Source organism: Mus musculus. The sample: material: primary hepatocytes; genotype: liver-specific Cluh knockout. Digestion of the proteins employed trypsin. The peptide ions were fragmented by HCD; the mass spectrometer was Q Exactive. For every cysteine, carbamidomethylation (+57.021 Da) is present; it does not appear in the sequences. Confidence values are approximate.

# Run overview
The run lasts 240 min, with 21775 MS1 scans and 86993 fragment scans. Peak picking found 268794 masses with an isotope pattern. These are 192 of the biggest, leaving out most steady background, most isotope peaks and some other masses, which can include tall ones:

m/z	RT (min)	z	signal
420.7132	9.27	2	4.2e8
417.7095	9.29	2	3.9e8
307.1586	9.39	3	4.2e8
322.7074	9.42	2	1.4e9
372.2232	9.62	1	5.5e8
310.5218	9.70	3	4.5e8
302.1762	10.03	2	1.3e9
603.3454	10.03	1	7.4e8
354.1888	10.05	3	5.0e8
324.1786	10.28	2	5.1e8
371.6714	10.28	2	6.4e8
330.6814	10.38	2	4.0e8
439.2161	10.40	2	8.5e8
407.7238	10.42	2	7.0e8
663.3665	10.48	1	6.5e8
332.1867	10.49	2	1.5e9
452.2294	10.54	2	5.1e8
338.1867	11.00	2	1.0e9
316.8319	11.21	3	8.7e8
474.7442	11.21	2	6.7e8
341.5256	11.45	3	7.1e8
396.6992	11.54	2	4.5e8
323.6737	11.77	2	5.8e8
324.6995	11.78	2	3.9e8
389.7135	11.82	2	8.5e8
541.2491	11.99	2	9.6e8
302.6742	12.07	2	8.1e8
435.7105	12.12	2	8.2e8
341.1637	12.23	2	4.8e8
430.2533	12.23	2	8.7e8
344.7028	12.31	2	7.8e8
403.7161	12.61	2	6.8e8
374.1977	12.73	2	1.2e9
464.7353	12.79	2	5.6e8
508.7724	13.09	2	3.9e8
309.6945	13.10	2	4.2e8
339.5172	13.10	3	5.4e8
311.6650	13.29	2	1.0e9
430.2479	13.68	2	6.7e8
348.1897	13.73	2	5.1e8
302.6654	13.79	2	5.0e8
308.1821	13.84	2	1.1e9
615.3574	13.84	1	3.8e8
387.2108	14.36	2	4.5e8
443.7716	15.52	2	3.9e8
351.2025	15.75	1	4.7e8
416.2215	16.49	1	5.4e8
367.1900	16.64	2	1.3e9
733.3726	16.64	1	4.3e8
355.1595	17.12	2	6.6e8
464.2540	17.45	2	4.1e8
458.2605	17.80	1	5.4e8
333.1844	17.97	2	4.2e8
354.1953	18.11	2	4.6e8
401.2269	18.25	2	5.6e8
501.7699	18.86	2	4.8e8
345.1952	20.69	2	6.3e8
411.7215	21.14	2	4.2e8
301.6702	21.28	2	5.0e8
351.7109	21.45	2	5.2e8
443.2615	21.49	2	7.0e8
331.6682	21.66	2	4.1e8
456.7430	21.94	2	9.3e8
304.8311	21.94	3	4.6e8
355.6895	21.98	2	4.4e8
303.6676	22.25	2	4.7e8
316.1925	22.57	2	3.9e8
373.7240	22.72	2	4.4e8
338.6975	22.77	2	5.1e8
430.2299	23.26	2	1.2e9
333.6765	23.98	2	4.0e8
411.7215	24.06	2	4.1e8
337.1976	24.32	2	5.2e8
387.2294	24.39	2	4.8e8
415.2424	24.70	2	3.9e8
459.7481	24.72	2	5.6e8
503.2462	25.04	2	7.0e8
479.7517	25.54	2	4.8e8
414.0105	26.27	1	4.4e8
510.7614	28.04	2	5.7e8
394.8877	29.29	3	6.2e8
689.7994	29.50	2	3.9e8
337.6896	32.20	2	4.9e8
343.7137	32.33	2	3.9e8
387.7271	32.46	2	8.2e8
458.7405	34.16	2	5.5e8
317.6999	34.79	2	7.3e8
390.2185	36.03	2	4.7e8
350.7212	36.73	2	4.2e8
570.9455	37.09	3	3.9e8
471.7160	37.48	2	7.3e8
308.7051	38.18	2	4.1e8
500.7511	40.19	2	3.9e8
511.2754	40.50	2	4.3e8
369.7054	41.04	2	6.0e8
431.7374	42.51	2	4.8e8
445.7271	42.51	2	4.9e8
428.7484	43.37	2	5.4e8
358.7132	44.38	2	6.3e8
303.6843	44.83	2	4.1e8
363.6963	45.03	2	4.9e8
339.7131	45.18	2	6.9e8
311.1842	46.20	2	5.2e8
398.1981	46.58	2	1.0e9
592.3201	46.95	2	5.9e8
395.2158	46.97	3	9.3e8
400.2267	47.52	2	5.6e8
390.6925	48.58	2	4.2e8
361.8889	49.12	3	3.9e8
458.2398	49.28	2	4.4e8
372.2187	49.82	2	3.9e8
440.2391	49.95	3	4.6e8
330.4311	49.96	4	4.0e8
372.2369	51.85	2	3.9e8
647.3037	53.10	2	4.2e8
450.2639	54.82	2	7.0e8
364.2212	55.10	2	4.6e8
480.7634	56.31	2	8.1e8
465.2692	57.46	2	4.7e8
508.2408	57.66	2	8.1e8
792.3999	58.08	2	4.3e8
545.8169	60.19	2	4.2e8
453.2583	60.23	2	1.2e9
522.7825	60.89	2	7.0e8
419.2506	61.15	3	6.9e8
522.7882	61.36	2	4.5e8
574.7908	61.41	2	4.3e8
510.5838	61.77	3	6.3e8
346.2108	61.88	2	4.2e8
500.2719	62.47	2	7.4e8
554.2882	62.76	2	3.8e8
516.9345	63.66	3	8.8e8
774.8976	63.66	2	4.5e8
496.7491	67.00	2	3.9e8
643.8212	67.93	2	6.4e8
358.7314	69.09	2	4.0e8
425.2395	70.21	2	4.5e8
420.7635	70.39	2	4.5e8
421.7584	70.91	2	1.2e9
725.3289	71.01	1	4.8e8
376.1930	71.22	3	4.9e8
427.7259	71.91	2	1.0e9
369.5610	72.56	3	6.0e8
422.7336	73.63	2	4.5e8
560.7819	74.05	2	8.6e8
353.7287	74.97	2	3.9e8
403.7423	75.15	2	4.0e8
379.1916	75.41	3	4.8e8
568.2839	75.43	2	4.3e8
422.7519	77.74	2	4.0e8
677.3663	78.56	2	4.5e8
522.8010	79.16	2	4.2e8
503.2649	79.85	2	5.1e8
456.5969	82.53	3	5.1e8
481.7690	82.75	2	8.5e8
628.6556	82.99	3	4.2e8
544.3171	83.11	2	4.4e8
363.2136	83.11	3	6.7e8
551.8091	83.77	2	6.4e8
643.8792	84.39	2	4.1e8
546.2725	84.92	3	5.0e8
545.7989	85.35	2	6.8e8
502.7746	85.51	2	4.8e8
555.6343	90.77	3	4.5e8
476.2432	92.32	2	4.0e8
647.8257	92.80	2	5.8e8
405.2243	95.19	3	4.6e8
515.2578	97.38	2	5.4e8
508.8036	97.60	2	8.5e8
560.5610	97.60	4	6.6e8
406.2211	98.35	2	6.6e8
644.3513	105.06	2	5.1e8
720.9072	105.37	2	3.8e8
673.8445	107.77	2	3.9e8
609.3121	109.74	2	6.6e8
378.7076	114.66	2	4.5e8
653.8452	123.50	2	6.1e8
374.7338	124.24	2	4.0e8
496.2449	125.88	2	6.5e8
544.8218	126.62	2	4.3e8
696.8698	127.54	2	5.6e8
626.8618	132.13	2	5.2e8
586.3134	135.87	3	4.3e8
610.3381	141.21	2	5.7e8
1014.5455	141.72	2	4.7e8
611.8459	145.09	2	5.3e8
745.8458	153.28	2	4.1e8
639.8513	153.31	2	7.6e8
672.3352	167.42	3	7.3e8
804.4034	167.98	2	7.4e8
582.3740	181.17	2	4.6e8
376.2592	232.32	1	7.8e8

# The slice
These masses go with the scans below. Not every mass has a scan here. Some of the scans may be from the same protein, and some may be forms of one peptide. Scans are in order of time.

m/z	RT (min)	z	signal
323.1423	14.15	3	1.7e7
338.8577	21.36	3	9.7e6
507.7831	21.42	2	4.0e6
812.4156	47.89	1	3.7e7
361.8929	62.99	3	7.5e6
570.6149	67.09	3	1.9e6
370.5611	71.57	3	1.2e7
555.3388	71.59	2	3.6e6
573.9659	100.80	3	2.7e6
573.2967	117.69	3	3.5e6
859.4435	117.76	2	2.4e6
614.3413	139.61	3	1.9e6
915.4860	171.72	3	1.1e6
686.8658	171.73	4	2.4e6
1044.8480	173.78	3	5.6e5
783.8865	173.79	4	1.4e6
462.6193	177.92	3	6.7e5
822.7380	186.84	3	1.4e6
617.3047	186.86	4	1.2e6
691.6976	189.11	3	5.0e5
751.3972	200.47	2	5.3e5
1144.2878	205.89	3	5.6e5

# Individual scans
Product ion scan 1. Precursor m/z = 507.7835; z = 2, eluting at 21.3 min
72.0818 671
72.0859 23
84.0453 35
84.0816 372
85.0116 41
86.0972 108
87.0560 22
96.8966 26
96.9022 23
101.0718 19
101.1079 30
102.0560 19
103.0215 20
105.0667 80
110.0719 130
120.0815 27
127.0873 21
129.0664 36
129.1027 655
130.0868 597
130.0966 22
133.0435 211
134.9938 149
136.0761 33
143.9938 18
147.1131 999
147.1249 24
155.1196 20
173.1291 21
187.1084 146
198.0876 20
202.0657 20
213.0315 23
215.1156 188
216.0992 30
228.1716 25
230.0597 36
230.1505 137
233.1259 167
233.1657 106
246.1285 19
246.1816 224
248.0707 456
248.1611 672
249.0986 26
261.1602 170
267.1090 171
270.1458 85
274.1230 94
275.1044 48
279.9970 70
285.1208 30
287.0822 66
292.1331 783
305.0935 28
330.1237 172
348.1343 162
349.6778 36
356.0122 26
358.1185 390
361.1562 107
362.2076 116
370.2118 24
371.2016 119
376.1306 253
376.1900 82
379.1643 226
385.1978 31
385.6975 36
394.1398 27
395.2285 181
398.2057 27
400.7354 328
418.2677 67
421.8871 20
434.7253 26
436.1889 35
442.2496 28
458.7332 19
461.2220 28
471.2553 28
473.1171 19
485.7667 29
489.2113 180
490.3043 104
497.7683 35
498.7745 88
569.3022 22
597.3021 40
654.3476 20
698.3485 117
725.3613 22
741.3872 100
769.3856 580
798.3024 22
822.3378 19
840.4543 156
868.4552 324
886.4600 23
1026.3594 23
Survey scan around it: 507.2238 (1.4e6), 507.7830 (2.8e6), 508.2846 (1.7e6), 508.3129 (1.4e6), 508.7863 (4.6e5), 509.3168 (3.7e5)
Peak labels:
147.1131  y1
246.1816  y2
418.2677  y4
400.7354  y7++
371.2016  b3
597.3021  b5
698.3485  b6
349.6778  b6++
769.3856  b7
385.1978  b7++
868.4552  b8
129.1027  y1-H2O
130.0868  y1-NH3
228.1716  y2-H2O
376.1900  b7-H2O++
187.1084  a2
569.3022  a5
741.3872  a7
840.4543  a8
498.7745  parent-H2O++
72.0818  imm V
84.0453  imm E-H2O
84.0816  imm K-NH3
101.1079  imm K
102.0560  imm E
Best match: VDRPETAVK
Reliability: 98%
From: Acyl-CoA dehydrogenase family member 10 (Acad10, Q8K370)

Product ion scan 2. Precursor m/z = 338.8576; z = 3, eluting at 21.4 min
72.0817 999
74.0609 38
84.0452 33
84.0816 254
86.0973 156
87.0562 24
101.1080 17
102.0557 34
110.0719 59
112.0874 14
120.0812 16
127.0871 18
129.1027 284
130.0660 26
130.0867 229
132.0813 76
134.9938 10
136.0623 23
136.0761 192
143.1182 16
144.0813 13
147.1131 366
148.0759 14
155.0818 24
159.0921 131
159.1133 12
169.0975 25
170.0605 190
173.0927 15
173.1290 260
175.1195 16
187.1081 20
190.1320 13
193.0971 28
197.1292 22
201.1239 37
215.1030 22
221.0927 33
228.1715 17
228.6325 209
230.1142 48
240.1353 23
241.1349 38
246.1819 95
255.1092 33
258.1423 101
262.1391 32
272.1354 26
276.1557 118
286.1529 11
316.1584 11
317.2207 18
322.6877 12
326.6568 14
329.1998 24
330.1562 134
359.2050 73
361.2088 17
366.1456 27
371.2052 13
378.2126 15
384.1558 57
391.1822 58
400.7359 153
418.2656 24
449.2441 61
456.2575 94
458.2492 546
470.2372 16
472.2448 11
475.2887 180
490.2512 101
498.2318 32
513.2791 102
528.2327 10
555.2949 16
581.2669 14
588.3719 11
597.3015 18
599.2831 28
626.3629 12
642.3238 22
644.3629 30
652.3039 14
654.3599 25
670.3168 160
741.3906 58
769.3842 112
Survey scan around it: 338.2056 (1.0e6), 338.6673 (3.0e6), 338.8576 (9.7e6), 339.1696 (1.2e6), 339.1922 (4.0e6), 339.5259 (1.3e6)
The same neutral mass as scan 1, at another charge and at about the same time. Recurring here: that scan's b3, b5, b7, y1, y2, y4 and y7++.
Peak labels:
147.1131  y1
74.0609  y1++
246.1819  y2
317.2207  y3
159.1133  y3++
418.2656  y4
644.3629  y6
322.6877  y6++
400.7359  y7++
458.2492  y8++
215.1030  b2
371.2052  b3
597.3015  b5
769.3842  b7
129.1027  y1-H2O
130.0867  y1-NH3
228.1715  y2-H2O
201.1239  y4-NH3++
449.2441  y8-H2O++
187.1081  a2
741.3906  a7
155.0818  int TA-H2O
173.0927  int TA
272.1354  int DR
498.2318  int DRPE
72.0817  imm V
84.0452  imm E-H2O
84.0816  imm K-NH3
101.1080  imm K
102.0557  imm E
112.0874  imm R-NH3
Best match: VDRPETAVK
Reliability: 99%
From: Acyl-CoA dehydrogenase family member 10 (Acad10, Q8K370)

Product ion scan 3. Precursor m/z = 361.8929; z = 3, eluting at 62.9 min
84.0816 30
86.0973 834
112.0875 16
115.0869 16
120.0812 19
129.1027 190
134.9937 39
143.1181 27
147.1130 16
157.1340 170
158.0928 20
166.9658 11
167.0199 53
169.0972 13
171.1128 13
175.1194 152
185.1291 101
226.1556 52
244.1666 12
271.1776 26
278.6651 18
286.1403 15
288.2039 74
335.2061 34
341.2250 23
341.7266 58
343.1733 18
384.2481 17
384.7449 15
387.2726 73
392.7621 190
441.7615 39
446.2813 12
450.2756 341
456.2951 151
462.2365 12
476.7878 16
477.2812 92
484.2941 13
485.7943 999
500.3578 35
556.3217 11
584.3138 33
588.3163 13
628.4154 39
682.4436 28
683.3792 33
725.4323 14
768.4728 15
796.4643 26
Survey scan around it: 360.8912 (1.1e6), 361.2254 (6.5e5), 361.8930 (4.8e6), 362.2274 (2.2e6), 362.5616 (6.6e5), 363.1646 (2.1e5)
Peak labels:
175.1194  y1
288.2039  y2
387.2726  y3
500.3578  y4
628.4154  y5
392.7621  y6++
450.2756  y7++
485.7943  y8++
185.1291  b2
584.3138  b5
796.4643  b7
158.0928  y1-NH3
271.1776  y2-NH3
384.2481  y6-NH3++
441.7615  y7-NH3++
476.7878  y8-H2O++
477.2812  y8-NH3++
157.1340  a2
556.3217  a5
768.4728  a7
343.1733  int ADR
86.0973  imm L/I
112.0875  imm R-NH3
Best match: LADRQLVLR
Reliability: 99%
From: Acyl-CoA dehydrogenase family member 10 (Acad10, Q8K370)

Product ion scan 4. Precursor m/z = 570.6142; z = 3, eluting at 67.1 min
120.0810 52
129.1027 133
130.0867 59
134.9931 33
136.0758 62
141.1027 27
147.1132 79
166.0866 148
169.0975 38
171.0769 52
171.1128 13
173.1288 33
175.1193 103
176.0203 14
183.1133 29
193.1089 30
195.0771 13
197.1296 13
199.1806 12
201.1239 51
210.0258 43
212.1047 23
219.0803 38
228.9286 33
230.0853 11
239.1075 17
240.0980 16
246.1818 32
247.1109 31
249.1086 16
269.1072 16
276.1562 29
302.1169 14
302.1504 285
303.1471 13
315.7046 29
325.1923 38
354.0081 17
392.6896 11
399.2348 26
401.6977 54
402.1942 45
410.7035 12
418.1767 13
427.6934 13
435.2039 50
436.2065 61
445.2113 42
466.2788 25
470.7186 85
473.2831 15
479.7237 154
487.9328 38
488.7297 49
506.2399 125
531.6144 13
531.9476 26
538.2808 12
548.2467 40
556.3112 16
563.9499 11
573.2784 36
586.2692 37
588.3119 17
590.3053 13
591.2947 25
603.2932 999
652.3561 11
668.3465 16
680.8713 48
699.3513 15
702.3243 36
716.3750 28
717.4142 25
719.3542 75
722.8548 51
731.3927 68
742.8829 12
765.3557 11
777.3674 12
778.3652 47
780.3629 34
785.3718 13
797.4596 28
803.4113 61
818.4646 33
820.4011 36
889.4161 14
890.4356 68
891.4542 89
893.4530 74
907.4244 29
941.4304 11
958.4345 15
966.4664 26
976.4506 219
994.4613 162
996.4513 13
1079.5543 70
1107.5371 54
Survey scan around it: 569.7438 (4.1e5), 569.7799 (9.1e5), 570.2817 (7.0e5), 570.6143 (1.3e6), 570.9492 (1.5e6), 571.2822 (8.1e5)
Peak labels:
175.1193  y1
435.2039  y3
506.2399  y4
603.2932  y5
302.1504  y5++
716.3750  y6
803.4113  y7
890.4356  y8
590.3053  b5
719.3542  b6
820.4011  b7
410.7035  b7++
907.4244  b8
994.4613  b9
1107.5371  b10
418.1767  y3-NH3
586.2692  y5-NH3
699.3513  y6-NH3
573.2784  b5-NH3
702.3243  b6-NH3
401.6977  b7-H2O++
402.1942  b7-NH3++
889.4161  b8-H2O
445.2113  b8-H2O++
976.4506  b9-H2O
488.7297  b9-H2O++
966.4664  a9
1079.5543  a10
141.1027  int PA-CO
169.0975  int PA
173.1288  int SI-CO
183.1133  int SI-H2O
201.1239  int SI
136.0758  imm Y
Best match: QYRAAETSSIPAMER
Reliability: 99%
From: Acyl-CoA dehydrogenase family member 10 (Acad10, Q8K370)

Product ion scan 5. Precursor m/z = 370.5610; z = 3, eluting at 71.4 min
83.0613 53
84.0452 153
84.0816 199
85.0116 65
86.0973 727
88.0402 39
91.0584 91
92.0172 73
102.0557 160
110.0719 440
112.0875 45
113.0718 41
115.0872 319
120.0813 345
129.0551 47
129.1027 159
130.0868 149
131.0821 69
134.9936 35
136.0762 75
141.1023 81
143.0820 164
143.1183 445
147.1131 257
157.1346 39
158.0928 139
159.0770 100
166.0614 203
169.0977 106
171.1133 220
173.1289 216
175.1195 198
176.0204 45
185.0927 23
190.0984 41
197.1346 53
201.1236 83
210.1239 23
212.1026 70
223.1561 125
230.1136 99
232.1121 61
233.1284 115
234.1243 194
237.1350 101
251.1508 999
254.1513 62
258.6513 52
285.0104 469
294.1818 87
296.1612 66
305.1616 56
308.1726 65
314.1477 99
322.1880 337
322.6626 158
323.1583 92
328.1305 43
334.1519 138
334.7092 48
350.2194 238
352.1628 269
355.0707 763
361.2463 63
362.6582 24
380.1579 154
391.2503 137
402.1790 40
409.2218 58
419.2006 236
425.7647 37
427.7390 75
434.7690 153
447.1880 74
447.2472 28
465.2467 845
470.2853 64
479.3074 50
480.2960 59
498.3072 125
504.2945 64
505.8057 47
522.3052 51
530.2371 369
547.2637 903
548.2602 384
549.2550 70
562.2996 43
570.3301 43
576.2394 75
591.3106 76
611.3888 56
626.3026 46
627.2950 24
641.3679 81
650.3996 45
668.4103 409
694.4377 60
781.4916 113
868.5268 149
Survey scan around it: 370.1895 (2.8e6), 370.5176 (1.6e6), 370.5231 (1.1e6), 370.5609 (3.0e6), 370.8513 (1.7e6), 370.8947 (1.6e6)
Peak labels:
147.1131  y1
361.2463  y3
498.3072  y4
611.3888  y5
668.4103  y6
334.7092  y6++
781.4916  y7
391.2503  y7++
868.5268  y8
434.7690  y8++
470.2853  y9++
505.8057  y10++
171.1133  b2
129.1027  y1-H2O
130.0868  y1-NH3
480.2960  y4-H2O
650.3996  y6-H2O
425.7647  y8-H2O++
143.1183  a2
212.1026  int AAS-H2O
230.1136  int AAS
308.1726  int GIH
409.2218  int GIHT
84.0816  imm K-NH3
86.0973  imm L/I
110.0719  imm H
Best match: VAASLGIHTIK
Reliability: 99%
From: Acyl-CoA dehydrogenase family member 10 (Acad10, Q8K370)

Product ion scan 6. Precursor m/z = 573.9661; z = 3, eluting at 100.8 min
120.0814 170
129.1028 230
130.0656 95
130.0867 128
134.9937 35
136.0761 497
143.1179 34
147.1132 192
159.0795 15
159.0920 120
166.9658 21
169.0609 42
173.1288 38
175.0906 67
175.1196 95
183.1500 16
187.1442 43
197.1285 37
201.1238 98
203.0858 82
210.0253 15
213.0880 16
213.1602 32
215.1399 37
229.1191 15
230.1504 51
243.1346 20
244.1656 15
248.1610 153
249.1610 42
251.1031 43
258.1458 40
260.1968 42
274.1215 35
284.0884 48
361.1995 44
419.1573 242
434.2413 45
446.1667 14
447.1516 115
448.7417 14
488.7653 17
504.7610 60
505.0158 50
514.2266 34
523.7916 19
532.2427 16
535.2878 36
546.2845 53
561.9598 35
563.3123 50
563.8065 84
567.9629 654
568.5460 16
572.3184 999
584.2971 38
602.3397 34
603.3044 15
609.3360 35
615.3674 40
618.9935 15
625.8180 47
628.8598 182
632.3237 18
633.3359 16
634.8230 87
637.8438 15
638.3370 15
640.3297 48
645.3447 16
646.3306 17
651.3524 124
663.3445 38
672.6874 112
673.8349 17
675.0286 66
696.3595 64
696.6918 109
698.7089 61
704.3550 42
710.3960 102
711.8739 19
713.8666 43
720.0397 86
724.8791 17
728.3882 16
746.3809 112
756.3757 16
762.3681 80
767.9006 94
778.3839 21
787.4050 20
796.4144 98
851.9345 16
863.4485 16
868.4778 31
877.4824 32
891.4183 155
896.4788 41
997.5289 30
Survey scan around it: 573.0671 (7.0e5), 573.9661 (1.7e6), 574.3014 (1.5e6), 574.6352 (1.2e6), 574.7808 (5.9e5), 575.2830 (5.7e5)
Peak labels:
147.1132  y1
248.1610  y2
434.2413  y3
535.2878  y4
663.3445  y5
523.7916  y8++
572.3184  y9++
628.8598  y10++
710.3960  y11++
767.9006  y12++
796.4144  y13++
129.1028  y1-H2O
130.0867  y1-NH3
230.1504  y2-H2O
563.3123  y9-H2O++
563.8065  y9-NH3++
169.0609  b2-NH3
284.0884  b3-NH3
446.1667  b4-H2O
447.1516  b4-NH3
584.2971  b10-H2O++
634.8230  b11-H2O++
778.3839  b13-H2O++
567.9629  parent-H2O+++
136.0761  imm Y
159.0920  imm W
Best match: QGDYIPRQVQTWTK
Reliability: 99%
From: Acyl-CoA dehydrogenase family member 10 (Acad10, Q8K370)

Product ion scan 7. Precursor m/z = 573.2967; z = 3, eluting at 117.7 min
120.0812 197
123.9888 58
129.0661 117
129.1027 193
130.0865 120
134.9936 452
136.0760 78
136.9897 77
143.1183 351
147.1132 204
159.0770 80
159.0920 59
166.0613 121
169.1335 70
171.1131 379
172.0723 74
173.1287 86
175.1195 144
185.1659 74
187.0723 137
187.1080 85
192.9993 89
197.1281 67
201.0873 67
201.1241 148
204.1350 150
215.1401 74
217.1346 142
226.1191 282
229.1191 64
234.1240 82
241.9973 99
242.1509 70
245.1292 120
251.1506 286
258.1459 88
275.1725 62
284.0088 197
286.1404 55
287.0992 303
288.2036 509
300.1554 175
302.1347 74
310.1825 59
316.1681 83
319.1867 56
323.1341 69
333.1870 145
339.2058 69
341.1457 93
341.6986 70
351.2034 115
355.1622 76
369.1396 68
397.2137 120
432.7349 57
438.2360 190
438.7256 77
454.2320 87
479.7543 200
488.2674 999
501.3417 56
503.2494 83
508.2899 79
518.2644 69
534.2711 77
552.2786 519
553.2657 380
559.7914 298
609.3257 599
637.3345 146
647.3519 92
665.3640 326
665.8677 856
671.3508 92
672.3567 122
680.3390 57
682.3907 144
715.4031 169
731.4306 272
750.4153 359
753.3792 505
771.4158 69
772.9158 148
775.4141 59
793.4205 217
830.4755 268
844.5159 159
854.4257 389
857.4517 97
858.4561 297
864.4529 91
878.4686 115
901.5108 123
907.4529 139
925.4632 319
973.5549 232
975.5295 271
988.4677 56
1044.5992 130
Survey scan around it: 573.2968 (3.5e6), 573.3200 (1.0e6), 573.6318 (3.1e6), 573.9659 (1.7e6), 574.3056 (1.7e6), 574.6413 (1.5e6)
Peak labels:
147.1132  y1
204.1350  y2
351.2034  y3
438.2360  y4
553.2657  y5
753.3792  y7
854.4257  y8
925.4632  y9
251.1506  b2
552.2786  b5
665.3640  b6
333.1870  b6++
793.4205  b7
397.2137  b7++
864.4529  b8
432.7349  b8++
129.1027  y1-H2O
130.0865  y1-NH3
187.1080  y2-NH3
907.4529  y9-H2O
454.2320  y9-H2O++
534.2711  b5-H2O
647.3519  b6-H2O
775.4141  b7-H2O
518.2644  b10-NH3++
302.1347  int SVD
120.0812  imm F
Best match: IHSVDLQATSLDSFGK
Reliability: 99%
From: Acyl-CoA dehydrogenase family member 10 (Acad10, Q8K370)

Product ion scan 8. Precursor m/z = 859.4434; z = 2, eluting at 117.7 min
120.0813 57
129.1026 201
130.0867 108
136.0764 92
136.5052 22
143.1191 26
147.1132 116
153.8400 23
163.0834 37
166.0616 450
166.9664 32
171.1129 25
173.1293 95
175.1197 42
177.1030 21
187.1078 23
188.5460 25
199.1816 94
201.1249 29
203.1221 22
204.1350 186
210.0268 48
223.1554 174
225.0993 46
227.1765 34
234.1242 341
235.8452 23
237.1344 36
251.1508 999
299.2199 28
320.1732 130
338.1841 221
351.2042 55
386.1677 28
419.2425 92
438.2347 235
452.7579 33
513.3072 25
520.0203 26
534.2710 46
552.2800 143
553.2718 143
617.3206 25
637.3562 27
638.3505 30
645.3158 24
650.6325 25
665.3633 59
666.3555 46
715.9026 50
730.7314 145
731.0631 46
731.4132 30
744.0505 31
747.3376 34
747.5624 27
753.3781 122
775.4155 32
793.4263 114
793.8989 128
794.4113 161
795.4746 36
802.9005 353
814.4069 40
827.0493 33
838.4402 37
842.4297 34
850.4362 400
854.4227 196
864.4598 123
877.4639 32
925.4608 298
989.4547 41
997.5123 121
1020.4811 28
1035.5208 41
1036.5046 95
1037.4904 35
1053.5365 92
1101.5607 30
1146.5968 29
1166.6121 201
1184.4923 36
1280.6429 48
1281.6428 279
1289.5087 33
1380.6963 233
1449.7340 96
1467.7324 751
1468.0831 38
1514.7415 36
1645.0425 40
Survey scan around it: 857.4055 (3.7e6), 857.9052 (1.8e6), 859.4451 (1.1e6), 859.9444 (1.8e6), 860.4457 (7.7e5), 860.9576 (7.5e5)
The same neutral mass as scan 7, at another charge and at about the same time. Recurring here: scan 7's y1, y2, y3, y4, y5, y7, y8 and y9.
Peak labels:
147.1132  y1
204.1350  y2
351.2042  y3
438.2347  y4
553.2718  y5
666.3555  y6
753.3781  y7
854.4227  y8
925.4608  y9
1053.5365  y10
1166.6121  y11
1281.6428  y12
1380.6963  y13
1467.7324  y14
802.9005  y15++
251.1508  b2
338.1841  b3
552.2800  b5
665.3633  b6
793.4263  b7
864.4598  b8
1280.6429  b12
1514.7415  b14
129.1026  y1-H2O
130.0867  y1-NH3
187.1078  y2-NH3
1036.5046  y10-NH3
1449.7340  y14-H2O
793.8989  y15-H2O++
320.1732  b3-H2O
419.2425  b4-H2O
534.2710  b5-H2O
775.4155  b7-H2O
1035.5208  b10-NH3
223.1554  a2
850.4362  parent-H2O++
173.1293  int SL-CO
201.1249  int SL
225.0993  int HS
120.0813  imm F
Best match: IHSVDLQATSLDSFGK
Reliability: 99%
From: Acyl-CoA dehydrogenase family member 10 (Acad10, Q8K370)

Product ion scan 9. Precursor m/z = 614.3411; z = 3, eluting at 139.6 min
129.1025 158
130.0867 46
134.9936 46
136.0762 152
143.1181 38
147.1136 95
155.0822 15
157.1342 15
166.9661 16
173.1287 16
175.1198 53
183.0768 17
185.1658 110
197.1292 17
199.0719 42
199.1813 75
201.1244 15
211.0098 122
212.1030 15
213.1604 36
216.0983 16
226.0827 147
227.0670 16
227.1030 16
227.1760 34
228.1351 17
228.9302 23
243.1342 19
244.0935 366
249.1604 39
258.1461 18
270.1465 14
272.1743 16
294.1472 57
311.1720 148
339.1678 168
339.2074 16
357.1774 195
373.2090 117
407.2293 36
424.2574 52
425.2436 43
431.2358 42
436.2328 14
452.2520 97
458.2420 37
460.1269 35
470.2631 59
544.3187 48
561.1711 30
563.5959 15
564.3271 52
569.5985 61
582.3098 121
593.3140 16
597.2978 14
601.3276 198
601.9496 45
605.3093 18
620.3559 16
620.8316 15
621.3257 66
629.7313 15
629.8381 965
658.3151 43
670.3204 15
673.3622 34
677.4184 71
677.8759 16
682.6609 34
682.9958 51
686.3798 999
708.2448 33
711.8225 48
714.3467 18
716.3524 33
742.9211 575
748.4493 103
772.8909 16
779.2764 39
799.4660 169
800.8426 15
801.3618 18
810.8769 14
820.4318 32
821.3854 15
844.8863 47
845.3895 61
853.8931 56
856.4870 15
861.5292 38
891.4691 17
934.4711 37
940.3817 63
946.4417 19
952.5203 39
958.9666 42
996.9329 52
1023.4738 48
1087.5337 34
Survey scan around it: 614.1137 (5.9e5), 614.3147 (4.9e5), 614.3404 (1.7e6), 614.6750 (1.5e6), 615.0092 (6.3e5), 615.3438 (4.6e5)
Peak labels:
175.1198  y1
431.2358  y4
544.3187  y5
673.3622  y6
820.4318  y7
891.4691  y8
601.3276  y11++
629.8381  y12++
686.3798  y13++
742.9211  y14++
799.4660  y15++
856.4870  y16++
244.0935  b2
357.1774  b3
470.2631  b4
620.8316  y12-H2O++
621.3257  y12-NH3++
226.0827  b2-H2O
227.0670  b2-NH3
339.1678  b3-H2O
452.2520  b4-H2O
216.0983  a2
155.0822  int GP
199.1813  int II-CO
212.1030  int GPG
227.1760  int II
228.1351  int NI
243.1342  int EI
Best match: ENIILGPGRAFEIAQGR
Reliability: 99%
From: a variant or close relative of Acyl-CoA dehydrogenase family member 10 (Acad10, Q8K370)

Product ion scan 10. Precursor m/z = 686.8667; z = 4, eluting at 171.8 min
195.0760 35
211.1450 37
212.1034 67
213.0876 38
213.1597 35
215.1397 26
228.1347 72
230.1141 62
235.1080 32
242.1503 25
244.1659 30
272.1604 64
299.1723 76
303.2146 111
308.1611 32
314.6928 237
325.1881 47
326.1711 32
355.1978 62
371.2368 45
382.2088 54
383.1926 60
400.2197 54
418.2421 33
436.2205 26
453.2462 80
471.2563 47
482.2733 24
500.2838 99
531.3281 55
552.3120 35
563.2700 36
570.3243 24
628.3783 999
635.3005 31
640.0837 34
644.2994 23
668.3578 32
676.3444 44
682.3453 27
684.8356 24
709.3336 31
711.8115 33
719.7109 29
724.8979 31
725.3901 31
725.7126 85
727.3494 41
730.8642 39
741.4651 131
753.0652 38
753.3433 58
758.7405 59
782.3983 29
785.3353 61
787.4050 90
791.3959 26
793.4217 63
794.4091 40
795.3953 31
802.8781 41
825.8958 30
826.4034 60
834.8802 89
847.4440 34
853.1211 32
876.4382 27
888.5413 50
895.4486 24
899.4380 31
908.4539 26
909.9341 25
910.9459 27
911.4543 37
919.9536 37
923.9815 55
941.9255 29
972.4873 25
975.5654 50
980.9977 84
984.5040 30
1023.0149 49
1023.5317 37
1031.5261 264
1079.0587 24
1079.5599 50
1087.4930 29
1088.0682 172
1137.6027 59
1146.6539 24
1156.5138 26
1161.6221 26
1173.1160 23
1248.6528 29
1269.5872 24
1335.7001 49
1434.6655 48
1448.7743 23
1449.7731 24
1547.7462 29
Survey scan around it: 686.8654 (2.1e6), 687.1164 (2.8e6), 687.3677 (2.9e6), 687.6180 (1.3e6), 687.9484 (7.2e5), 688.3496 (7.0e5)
Peak labels:
303.2146  y2
418.2421  y3
531.3281  y4
628.3783  y5
314.6928  y5++
741.4651  y6
371.2368  y6++
888.5413  y7
975.5654  y8
1161.6221  y10
1248.6528  y11
1335.7001  y12
668.3578  y12++
1448.7743  y13
724.8979  y13++
793.4217  y14++
923.9815  y16++
980.9977  y17++
1031.5261  y18++
1088.0682  y19++
725.7126  y19+++
1137.6027  y20++
758.7405  y20+++
1173.1160  y21++
299.1723  b3
400.2197  b4
471.2563  b5
570.3243  b6
972.4873  y17-NH3++
1023.0149  y18-NH3++
1079.0587  y19-H2O++
1079.5599  y19-NH3++
382.2088  b4-H2O
383.1926  b4-NH3
453.2462  b5-H2O
552.3120  b6-H2O
876.4382  b17-H2O++
919.9536  b18-H2O++
211.1450  int LP
212.1034  int QT-H2O
213.1597  int VL
215.1397  int LT
230.1141  int QT
235.1080  int SF
242.1503  int LQ
272.1604  int TAV
326.1711  int PLD
482.2733  int PLDR
1449.7731  y13 isotope
Best match: GLQTAVLTNNFHLSSGESFLPLDRK
Reliability: 99%
From: Acyl-CoA dehydrogenase family member 10 (Acad10, Q8K370)

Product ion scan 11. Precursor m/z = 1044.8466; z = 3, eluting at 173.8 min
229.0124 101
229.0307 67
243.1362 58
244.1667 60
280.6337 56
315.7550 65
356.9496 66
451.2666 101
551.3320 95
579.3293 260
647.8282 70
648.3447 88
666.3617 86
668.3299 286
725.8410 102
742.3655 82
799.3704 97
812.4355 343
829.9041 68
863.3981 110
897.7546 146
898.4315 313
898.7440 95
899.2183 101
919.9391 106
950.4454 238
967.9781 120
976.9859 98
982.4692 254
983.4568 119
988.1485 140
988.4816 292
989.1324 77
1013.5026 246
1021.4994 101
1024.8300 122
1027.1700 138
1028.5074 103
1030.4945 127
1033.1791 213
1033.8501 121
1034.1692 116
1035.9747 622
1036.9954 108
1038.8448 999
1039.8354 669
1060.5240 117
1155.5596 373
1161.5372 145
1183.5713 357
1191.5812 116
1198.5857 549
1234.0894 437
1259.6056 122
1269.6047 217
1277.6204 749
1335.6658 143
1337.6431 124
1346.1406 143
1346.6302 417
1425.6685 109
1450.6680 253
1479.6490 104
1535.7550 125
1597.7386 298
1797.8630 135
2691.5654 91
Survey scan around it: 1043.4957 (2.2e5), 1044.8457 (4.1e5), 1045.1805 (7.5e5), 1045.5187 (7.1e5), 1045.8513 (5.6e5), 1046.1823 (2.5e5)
Peak labels:
451.2666  y3
812.4355  y6
1013.5026  y8
1198.5857  y10
1335.6658  y11
668.3299  y11++
1450.6680  y12
725.8410  y12++
1597.7386  y13
799.3704  y13++
863.3981  y14++
919.9391  y15++
1183.5713  y20++
1234.0894  y21++
1277.6204  y22++
1346.1406  y23++
950.4454  y25+++
988.1485  y26+++
579.3293  b6
666.3617  b7
647.8282  b13++
1797.8630  b17
967.9781  b18++
1060.5240  b20++
1337.6431  y23-NH3++
648.3447  b7-H2O
551.3320  a6
1038.8448  parent-H2O+++
243.1362  int EL
988.4816  y26+++ isotope
Best match: GLLGTHSTGPMELLQFDHGQSNPTYYIR
Reliability: 90%
From: Acyl-CoA dehydrogenase family member 10 (Acad10, Q8K370)

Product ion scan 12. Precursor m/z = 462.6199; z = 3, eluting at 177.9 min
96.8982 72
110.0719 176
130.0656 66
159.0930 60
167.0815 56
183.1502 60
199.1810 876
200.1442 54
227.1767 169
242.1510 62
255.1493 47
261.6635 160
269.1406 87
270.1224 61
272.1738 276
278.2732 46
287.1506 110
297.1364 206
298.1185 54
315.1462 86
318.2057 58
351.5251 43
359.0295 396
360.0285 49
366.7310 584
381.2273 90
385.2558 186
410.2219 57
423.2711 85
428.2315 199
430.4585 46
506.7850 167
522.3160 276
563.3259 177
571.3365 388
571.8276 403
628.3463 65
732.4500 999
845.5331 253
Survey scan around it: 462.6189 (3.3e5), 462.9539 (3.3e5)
Peak labels:
272.1738  y2
385.2558  y3
522.3160  y4
261.6635  y4++
318.2057  y5++
732.4500  y6
366.7310  y6++
845.5331  y7
423.2711  y7++
227.1767  b2
255.1493  y2-NH3
571.8276  y9-NH3++
199.1810  a2
242.1510  int IQ
287.1506  int QW-CO
315.1462  int QW
428.2315  int IQW
110.0719  imm H
159.0930  imm W
Best match: LIQWLPLHLPR
Reliability: 99%
From: Acyl-CoA dehydrogenase family member 10 (Acad10, Q8K370)

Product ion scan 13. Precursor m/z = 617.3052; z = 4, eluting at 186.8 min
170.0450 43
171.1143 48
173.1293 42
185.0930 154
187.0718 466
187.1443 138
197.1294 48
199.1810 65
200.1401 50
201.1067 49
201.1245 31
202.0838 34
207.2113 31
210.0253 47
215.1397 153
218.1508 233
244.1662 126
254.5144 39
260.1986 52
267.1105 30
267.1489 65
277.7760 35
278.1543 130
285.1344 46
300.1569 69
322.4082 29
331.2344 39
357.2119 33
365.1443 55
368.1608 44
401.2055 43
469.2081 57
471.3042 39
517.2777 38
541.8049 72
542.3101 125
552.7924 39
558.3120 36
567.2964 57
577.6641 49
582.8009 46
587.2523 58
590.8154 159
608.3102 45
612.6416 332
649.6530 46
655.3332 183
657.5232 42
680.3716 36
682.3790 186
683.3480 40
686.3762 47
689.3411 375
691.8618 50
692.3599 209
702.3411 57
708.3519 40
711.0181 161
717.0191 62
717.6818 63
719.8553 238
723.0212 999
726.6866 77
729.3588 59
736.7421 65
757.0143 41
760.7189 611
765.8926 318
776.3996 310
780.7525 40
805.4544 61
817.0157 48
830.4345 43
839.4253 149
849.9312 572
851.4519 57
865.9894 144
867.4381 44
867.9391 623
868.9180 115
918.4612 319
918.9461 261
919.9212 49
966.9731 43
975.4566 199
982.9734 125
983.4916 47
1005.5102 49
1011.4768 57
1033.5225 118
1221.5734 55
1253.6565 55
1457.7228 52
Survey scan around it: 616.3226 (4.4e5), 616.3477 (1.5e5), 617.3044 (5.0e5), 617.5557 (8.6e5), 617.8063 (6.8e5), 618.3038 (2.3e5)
Peak labels:
218.1508  y2
331.2344  y3
517.2777  y9++
590.8154  y10++
655.3332  y11++
719.8553  y12++
776.3996  y13++
849.9312  y14++
918.4612  y15++
612.6416  y15+++
982.9734  y16++
689.3411  y17+++
723.0212  y18+++
760.7189  y19+++
187.0718  b2
300.1569  b3
401.2055  b4
200.1401  y2-H2O
201.1245  y2-NH3
187.1443  int IT-CO
197.1294  int IT-H2O
215.1397  int IT
267.1105  int EH
285.1344  int HF
469.2081  int TTEH
Best match: GEITTEHFLEEFGRLCSEIAK
Reliability: 99%
From: Acyl-CoA dehydrogenase family member 10 (Acad10, Q8K370)

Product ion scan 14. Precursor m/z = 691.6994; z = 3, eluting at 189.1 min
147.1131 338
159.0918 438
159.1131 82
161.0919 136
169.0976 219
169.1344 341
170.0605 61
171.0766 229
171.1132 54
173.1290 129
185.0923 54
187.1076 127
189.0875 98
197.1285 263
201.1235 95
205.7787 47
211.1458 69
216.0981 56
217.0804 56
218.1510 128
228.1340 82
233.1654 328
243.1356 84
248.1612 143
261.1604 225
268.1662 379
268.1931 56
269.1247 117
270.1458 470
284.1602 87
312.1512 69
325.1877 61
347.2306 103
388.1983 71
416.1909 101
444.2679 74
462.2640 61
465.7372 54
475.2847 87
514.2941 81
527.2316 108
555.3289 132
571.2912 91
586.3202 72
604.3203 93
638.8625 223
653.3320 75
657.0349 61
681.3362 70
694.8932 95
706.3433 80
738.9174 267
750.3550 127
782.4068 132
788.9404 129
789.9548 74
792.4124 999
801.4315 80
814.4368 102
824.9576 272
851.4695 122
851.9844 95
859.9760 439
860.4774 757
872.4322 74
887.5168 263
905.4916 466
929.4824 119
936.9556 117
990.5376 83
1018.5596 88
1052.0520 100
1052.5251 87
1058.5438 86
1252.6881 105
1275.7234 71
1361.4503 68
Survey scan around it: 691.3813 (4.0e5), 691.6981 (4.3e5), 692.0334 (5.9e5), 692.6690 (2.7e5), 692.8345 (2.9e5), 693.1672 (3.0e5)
Peak labels:
147.1131  y1
248.1612  y2
347.2306  y3
475.2847  y4
604.3203  y5
792.4124  y7
905.4916  y8
1018.5596  y9
1252.6881  y11
189.0875  b2
586.3202  y5-H2O
388.1983  y7-NH3++
171.0766  b2-H2O
270.1458  b3-H2O
161.0919  a2
284.1602  int SVP
Best match: TSVPVSSYFSLLTSEQVTK
Reliability: 99%
From: Acyl-CoA dehydrogenase family member 10 (Acad10, Q8K370)

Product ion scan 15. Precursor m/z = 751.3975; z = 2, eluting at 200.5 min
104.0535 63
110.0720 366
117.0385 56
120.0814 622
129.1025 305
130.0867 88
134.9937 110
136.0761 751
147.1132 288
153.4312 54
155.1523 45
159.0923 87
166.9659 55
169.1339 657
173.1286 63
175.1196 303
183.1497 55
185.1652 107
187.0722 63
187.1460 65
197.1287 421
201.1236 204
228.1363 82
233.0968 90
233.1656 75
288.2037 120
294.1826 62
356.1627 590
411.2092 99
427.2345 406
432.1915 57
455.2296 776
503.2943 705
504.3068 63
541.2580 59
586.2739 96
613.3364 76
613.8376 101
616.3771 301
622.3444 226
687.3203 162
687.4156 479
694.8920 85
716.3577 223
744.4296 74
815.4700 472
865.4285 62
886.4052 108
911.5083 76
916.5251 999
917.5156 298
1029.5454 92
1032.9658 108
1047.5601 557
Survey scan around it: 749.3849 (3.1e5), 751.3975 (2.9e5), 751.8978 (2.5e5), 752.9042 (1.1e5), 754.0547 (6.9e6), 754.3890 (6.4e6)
Peak labels:
175.1196  y1
288.2037  y2
503.2943  y4
616.3771  y5
687.4156  y6
815.4700  y7
916.5251  y8
1047.5601  y9
622.3444  y11++
356.1627  b3
455.2296  b4
586.2739  b5
687.3203  b6
886.4052  b8
1029.5454  y9-H2O
613.3364  y11-H2O++
613.8376  y11-NH3++
427.2345  a4
169.1339  int PV-CO
173.1286  int IS-CO
197.1287  int PV
201.1236  int IS
233.0968  int MT
432.1915  int MTQA
104.0535  imm M
120.0814  imm F
Best match: [Gln->pyro-Glu]-QFPVMTQAISQIR
Reliability: 99%
From: Acyl-CoA dehydrogenase family member 10 (Acad10, Q8K370)

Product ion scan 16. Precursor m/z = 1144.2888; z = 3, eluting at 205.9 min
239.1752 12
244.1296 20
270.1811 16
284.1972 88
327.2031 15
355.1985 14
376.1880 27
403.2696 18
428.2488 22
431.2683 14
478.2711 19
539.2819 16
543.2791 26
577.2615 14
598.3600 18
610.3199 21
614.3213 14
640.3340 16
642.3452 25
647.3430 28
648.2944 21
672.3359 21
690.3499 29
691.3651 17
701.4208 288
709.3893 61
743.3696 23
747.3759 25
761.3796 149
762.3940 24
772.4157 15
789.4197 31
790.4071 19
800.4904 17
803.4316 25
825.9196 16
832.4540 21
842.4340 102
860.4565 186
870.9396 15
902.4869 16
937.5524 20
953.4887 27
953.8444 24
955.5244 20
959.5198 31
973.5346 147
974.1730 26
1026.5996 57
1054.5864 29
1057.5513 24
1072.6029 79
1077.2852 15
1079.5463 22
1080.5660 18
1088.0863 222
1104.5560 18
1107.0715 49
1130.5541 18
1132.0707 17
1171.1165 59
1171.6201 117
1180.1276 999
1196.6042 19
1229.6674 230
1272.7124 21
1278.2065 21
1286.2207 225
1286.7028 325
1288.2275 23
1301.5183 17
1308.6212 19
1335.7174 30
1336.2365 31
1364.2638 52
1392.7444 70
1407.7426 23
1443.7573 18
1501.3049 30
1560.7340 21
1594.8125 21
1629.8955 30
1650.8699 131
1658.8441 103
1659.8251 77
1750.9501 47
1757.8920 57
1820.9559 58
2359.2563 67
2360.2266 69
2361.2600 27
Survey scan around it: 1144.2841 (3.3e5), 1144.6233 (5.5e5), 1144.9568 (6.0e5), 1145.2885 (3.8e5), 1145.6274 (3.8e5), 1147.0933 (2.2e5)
Peak labels:
701.4208  y7
800.4904  y8
937.5524  y9
1407.7426  y13
1650.8699  y15
825.9196  y15++
1820.9559  y17
1088.0863  y21++
2359.2563  y23
1180.1276  y23++
1229.6674  y24++
1286.2207  y25++
1335.7174  y26++
1364.2638  y27++
1392.7444  y28++
284.1972  b3
431.2683  b4
647.3430  b6
761.3796  b8
860.4565  b9
973.5346  b10
1072.6029  b11
902.4869  y17-NH3++
1171.1165  y23-H2O++
1171.6201  y23-NH3++
743.3696  b8-H2O
842.4340  b9-H2O
955.5244  b10-H2O
1054.5864  b11-H2O
403.2696  a4
832.4540  a9
270.1811  int GVL
327.2031  int GGVL
355.1985  int PGTV
376.1880  int IFD
539.2819  int PSPGTV
Best match: AVIFDTGGVLVPSPGTVAVGWEVQNHVPSGTIVK
Reliability: 90%
From: Acyl-CoA dehydrogenase family member 10 (Acad10, Q8K370)

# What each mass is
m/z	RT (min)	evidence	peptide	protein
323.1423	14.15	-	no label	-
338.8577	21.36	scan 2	VDRPETAVK	Acad10
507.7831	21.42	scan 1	VDRPETAVK	Acad10
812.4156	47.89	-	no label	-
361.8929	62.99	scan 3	LADRQLVLR	Acad10
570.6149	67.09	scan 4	QYRAAETSSIPAMER	Acad10
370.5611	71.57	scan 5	VAASLGIHTIK	Acad10
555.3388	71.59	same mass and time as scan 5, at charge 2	VAASLGIHTIK	Acad10
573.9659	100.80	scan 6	QGDYIPRQVQTWTK	Acad10
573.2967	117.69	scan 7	IHSVDLQATSLDSFGK	Acad10
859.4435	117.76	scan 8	IHSVDLQATSLDSFGK	Acad10
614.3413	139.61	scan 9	ENIILGPGRAFEIAQGR	a variant or close relative of Acad10
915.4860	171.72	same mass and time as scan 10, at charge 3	GLQTAVLTNNFHLSSGESFLPLDRK	Acad10
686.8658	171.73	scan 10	GLQTAVLTNNFHLSSGESFLPLDRK	Acad10
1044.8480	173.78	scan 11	GLLGTHSTGPMELLQFDHGQSNPTYYIR	Acad10
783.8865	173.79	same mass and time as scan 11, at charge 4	GLLGTHSTGPMELLQFDHGQSNPTYYIR	Acad10
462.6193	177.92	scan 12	LIQWLPLHLPR	Acad10
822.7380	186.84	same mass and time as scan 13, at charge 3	GEITTEHFLEEFGRLCSEIAK	Acad10
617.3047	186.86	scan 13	GEITTEHFLEEFGRLCSEIAK	Acad10
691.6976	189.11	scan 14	TSVPVSSYFSLLTSEQVTK	Acad10
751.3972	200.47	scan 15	[Gln->pyro-Glu]-QFPVMTQAISQIR	Acad10
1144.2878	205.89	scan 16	AVIFDTGGVLVPSPGTVAVGWEVQNHVPSGTIVK	Acad10

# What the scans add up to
- Scans 1, 2, 3, 4, 5, 6, 7, 8, 9, 10, 11, 12, 13, 14, 15 and 16: 14 peptides of Acyl-CoA dehydrogenase family member 10 (Acad10, Q8K370) or of its close relatives.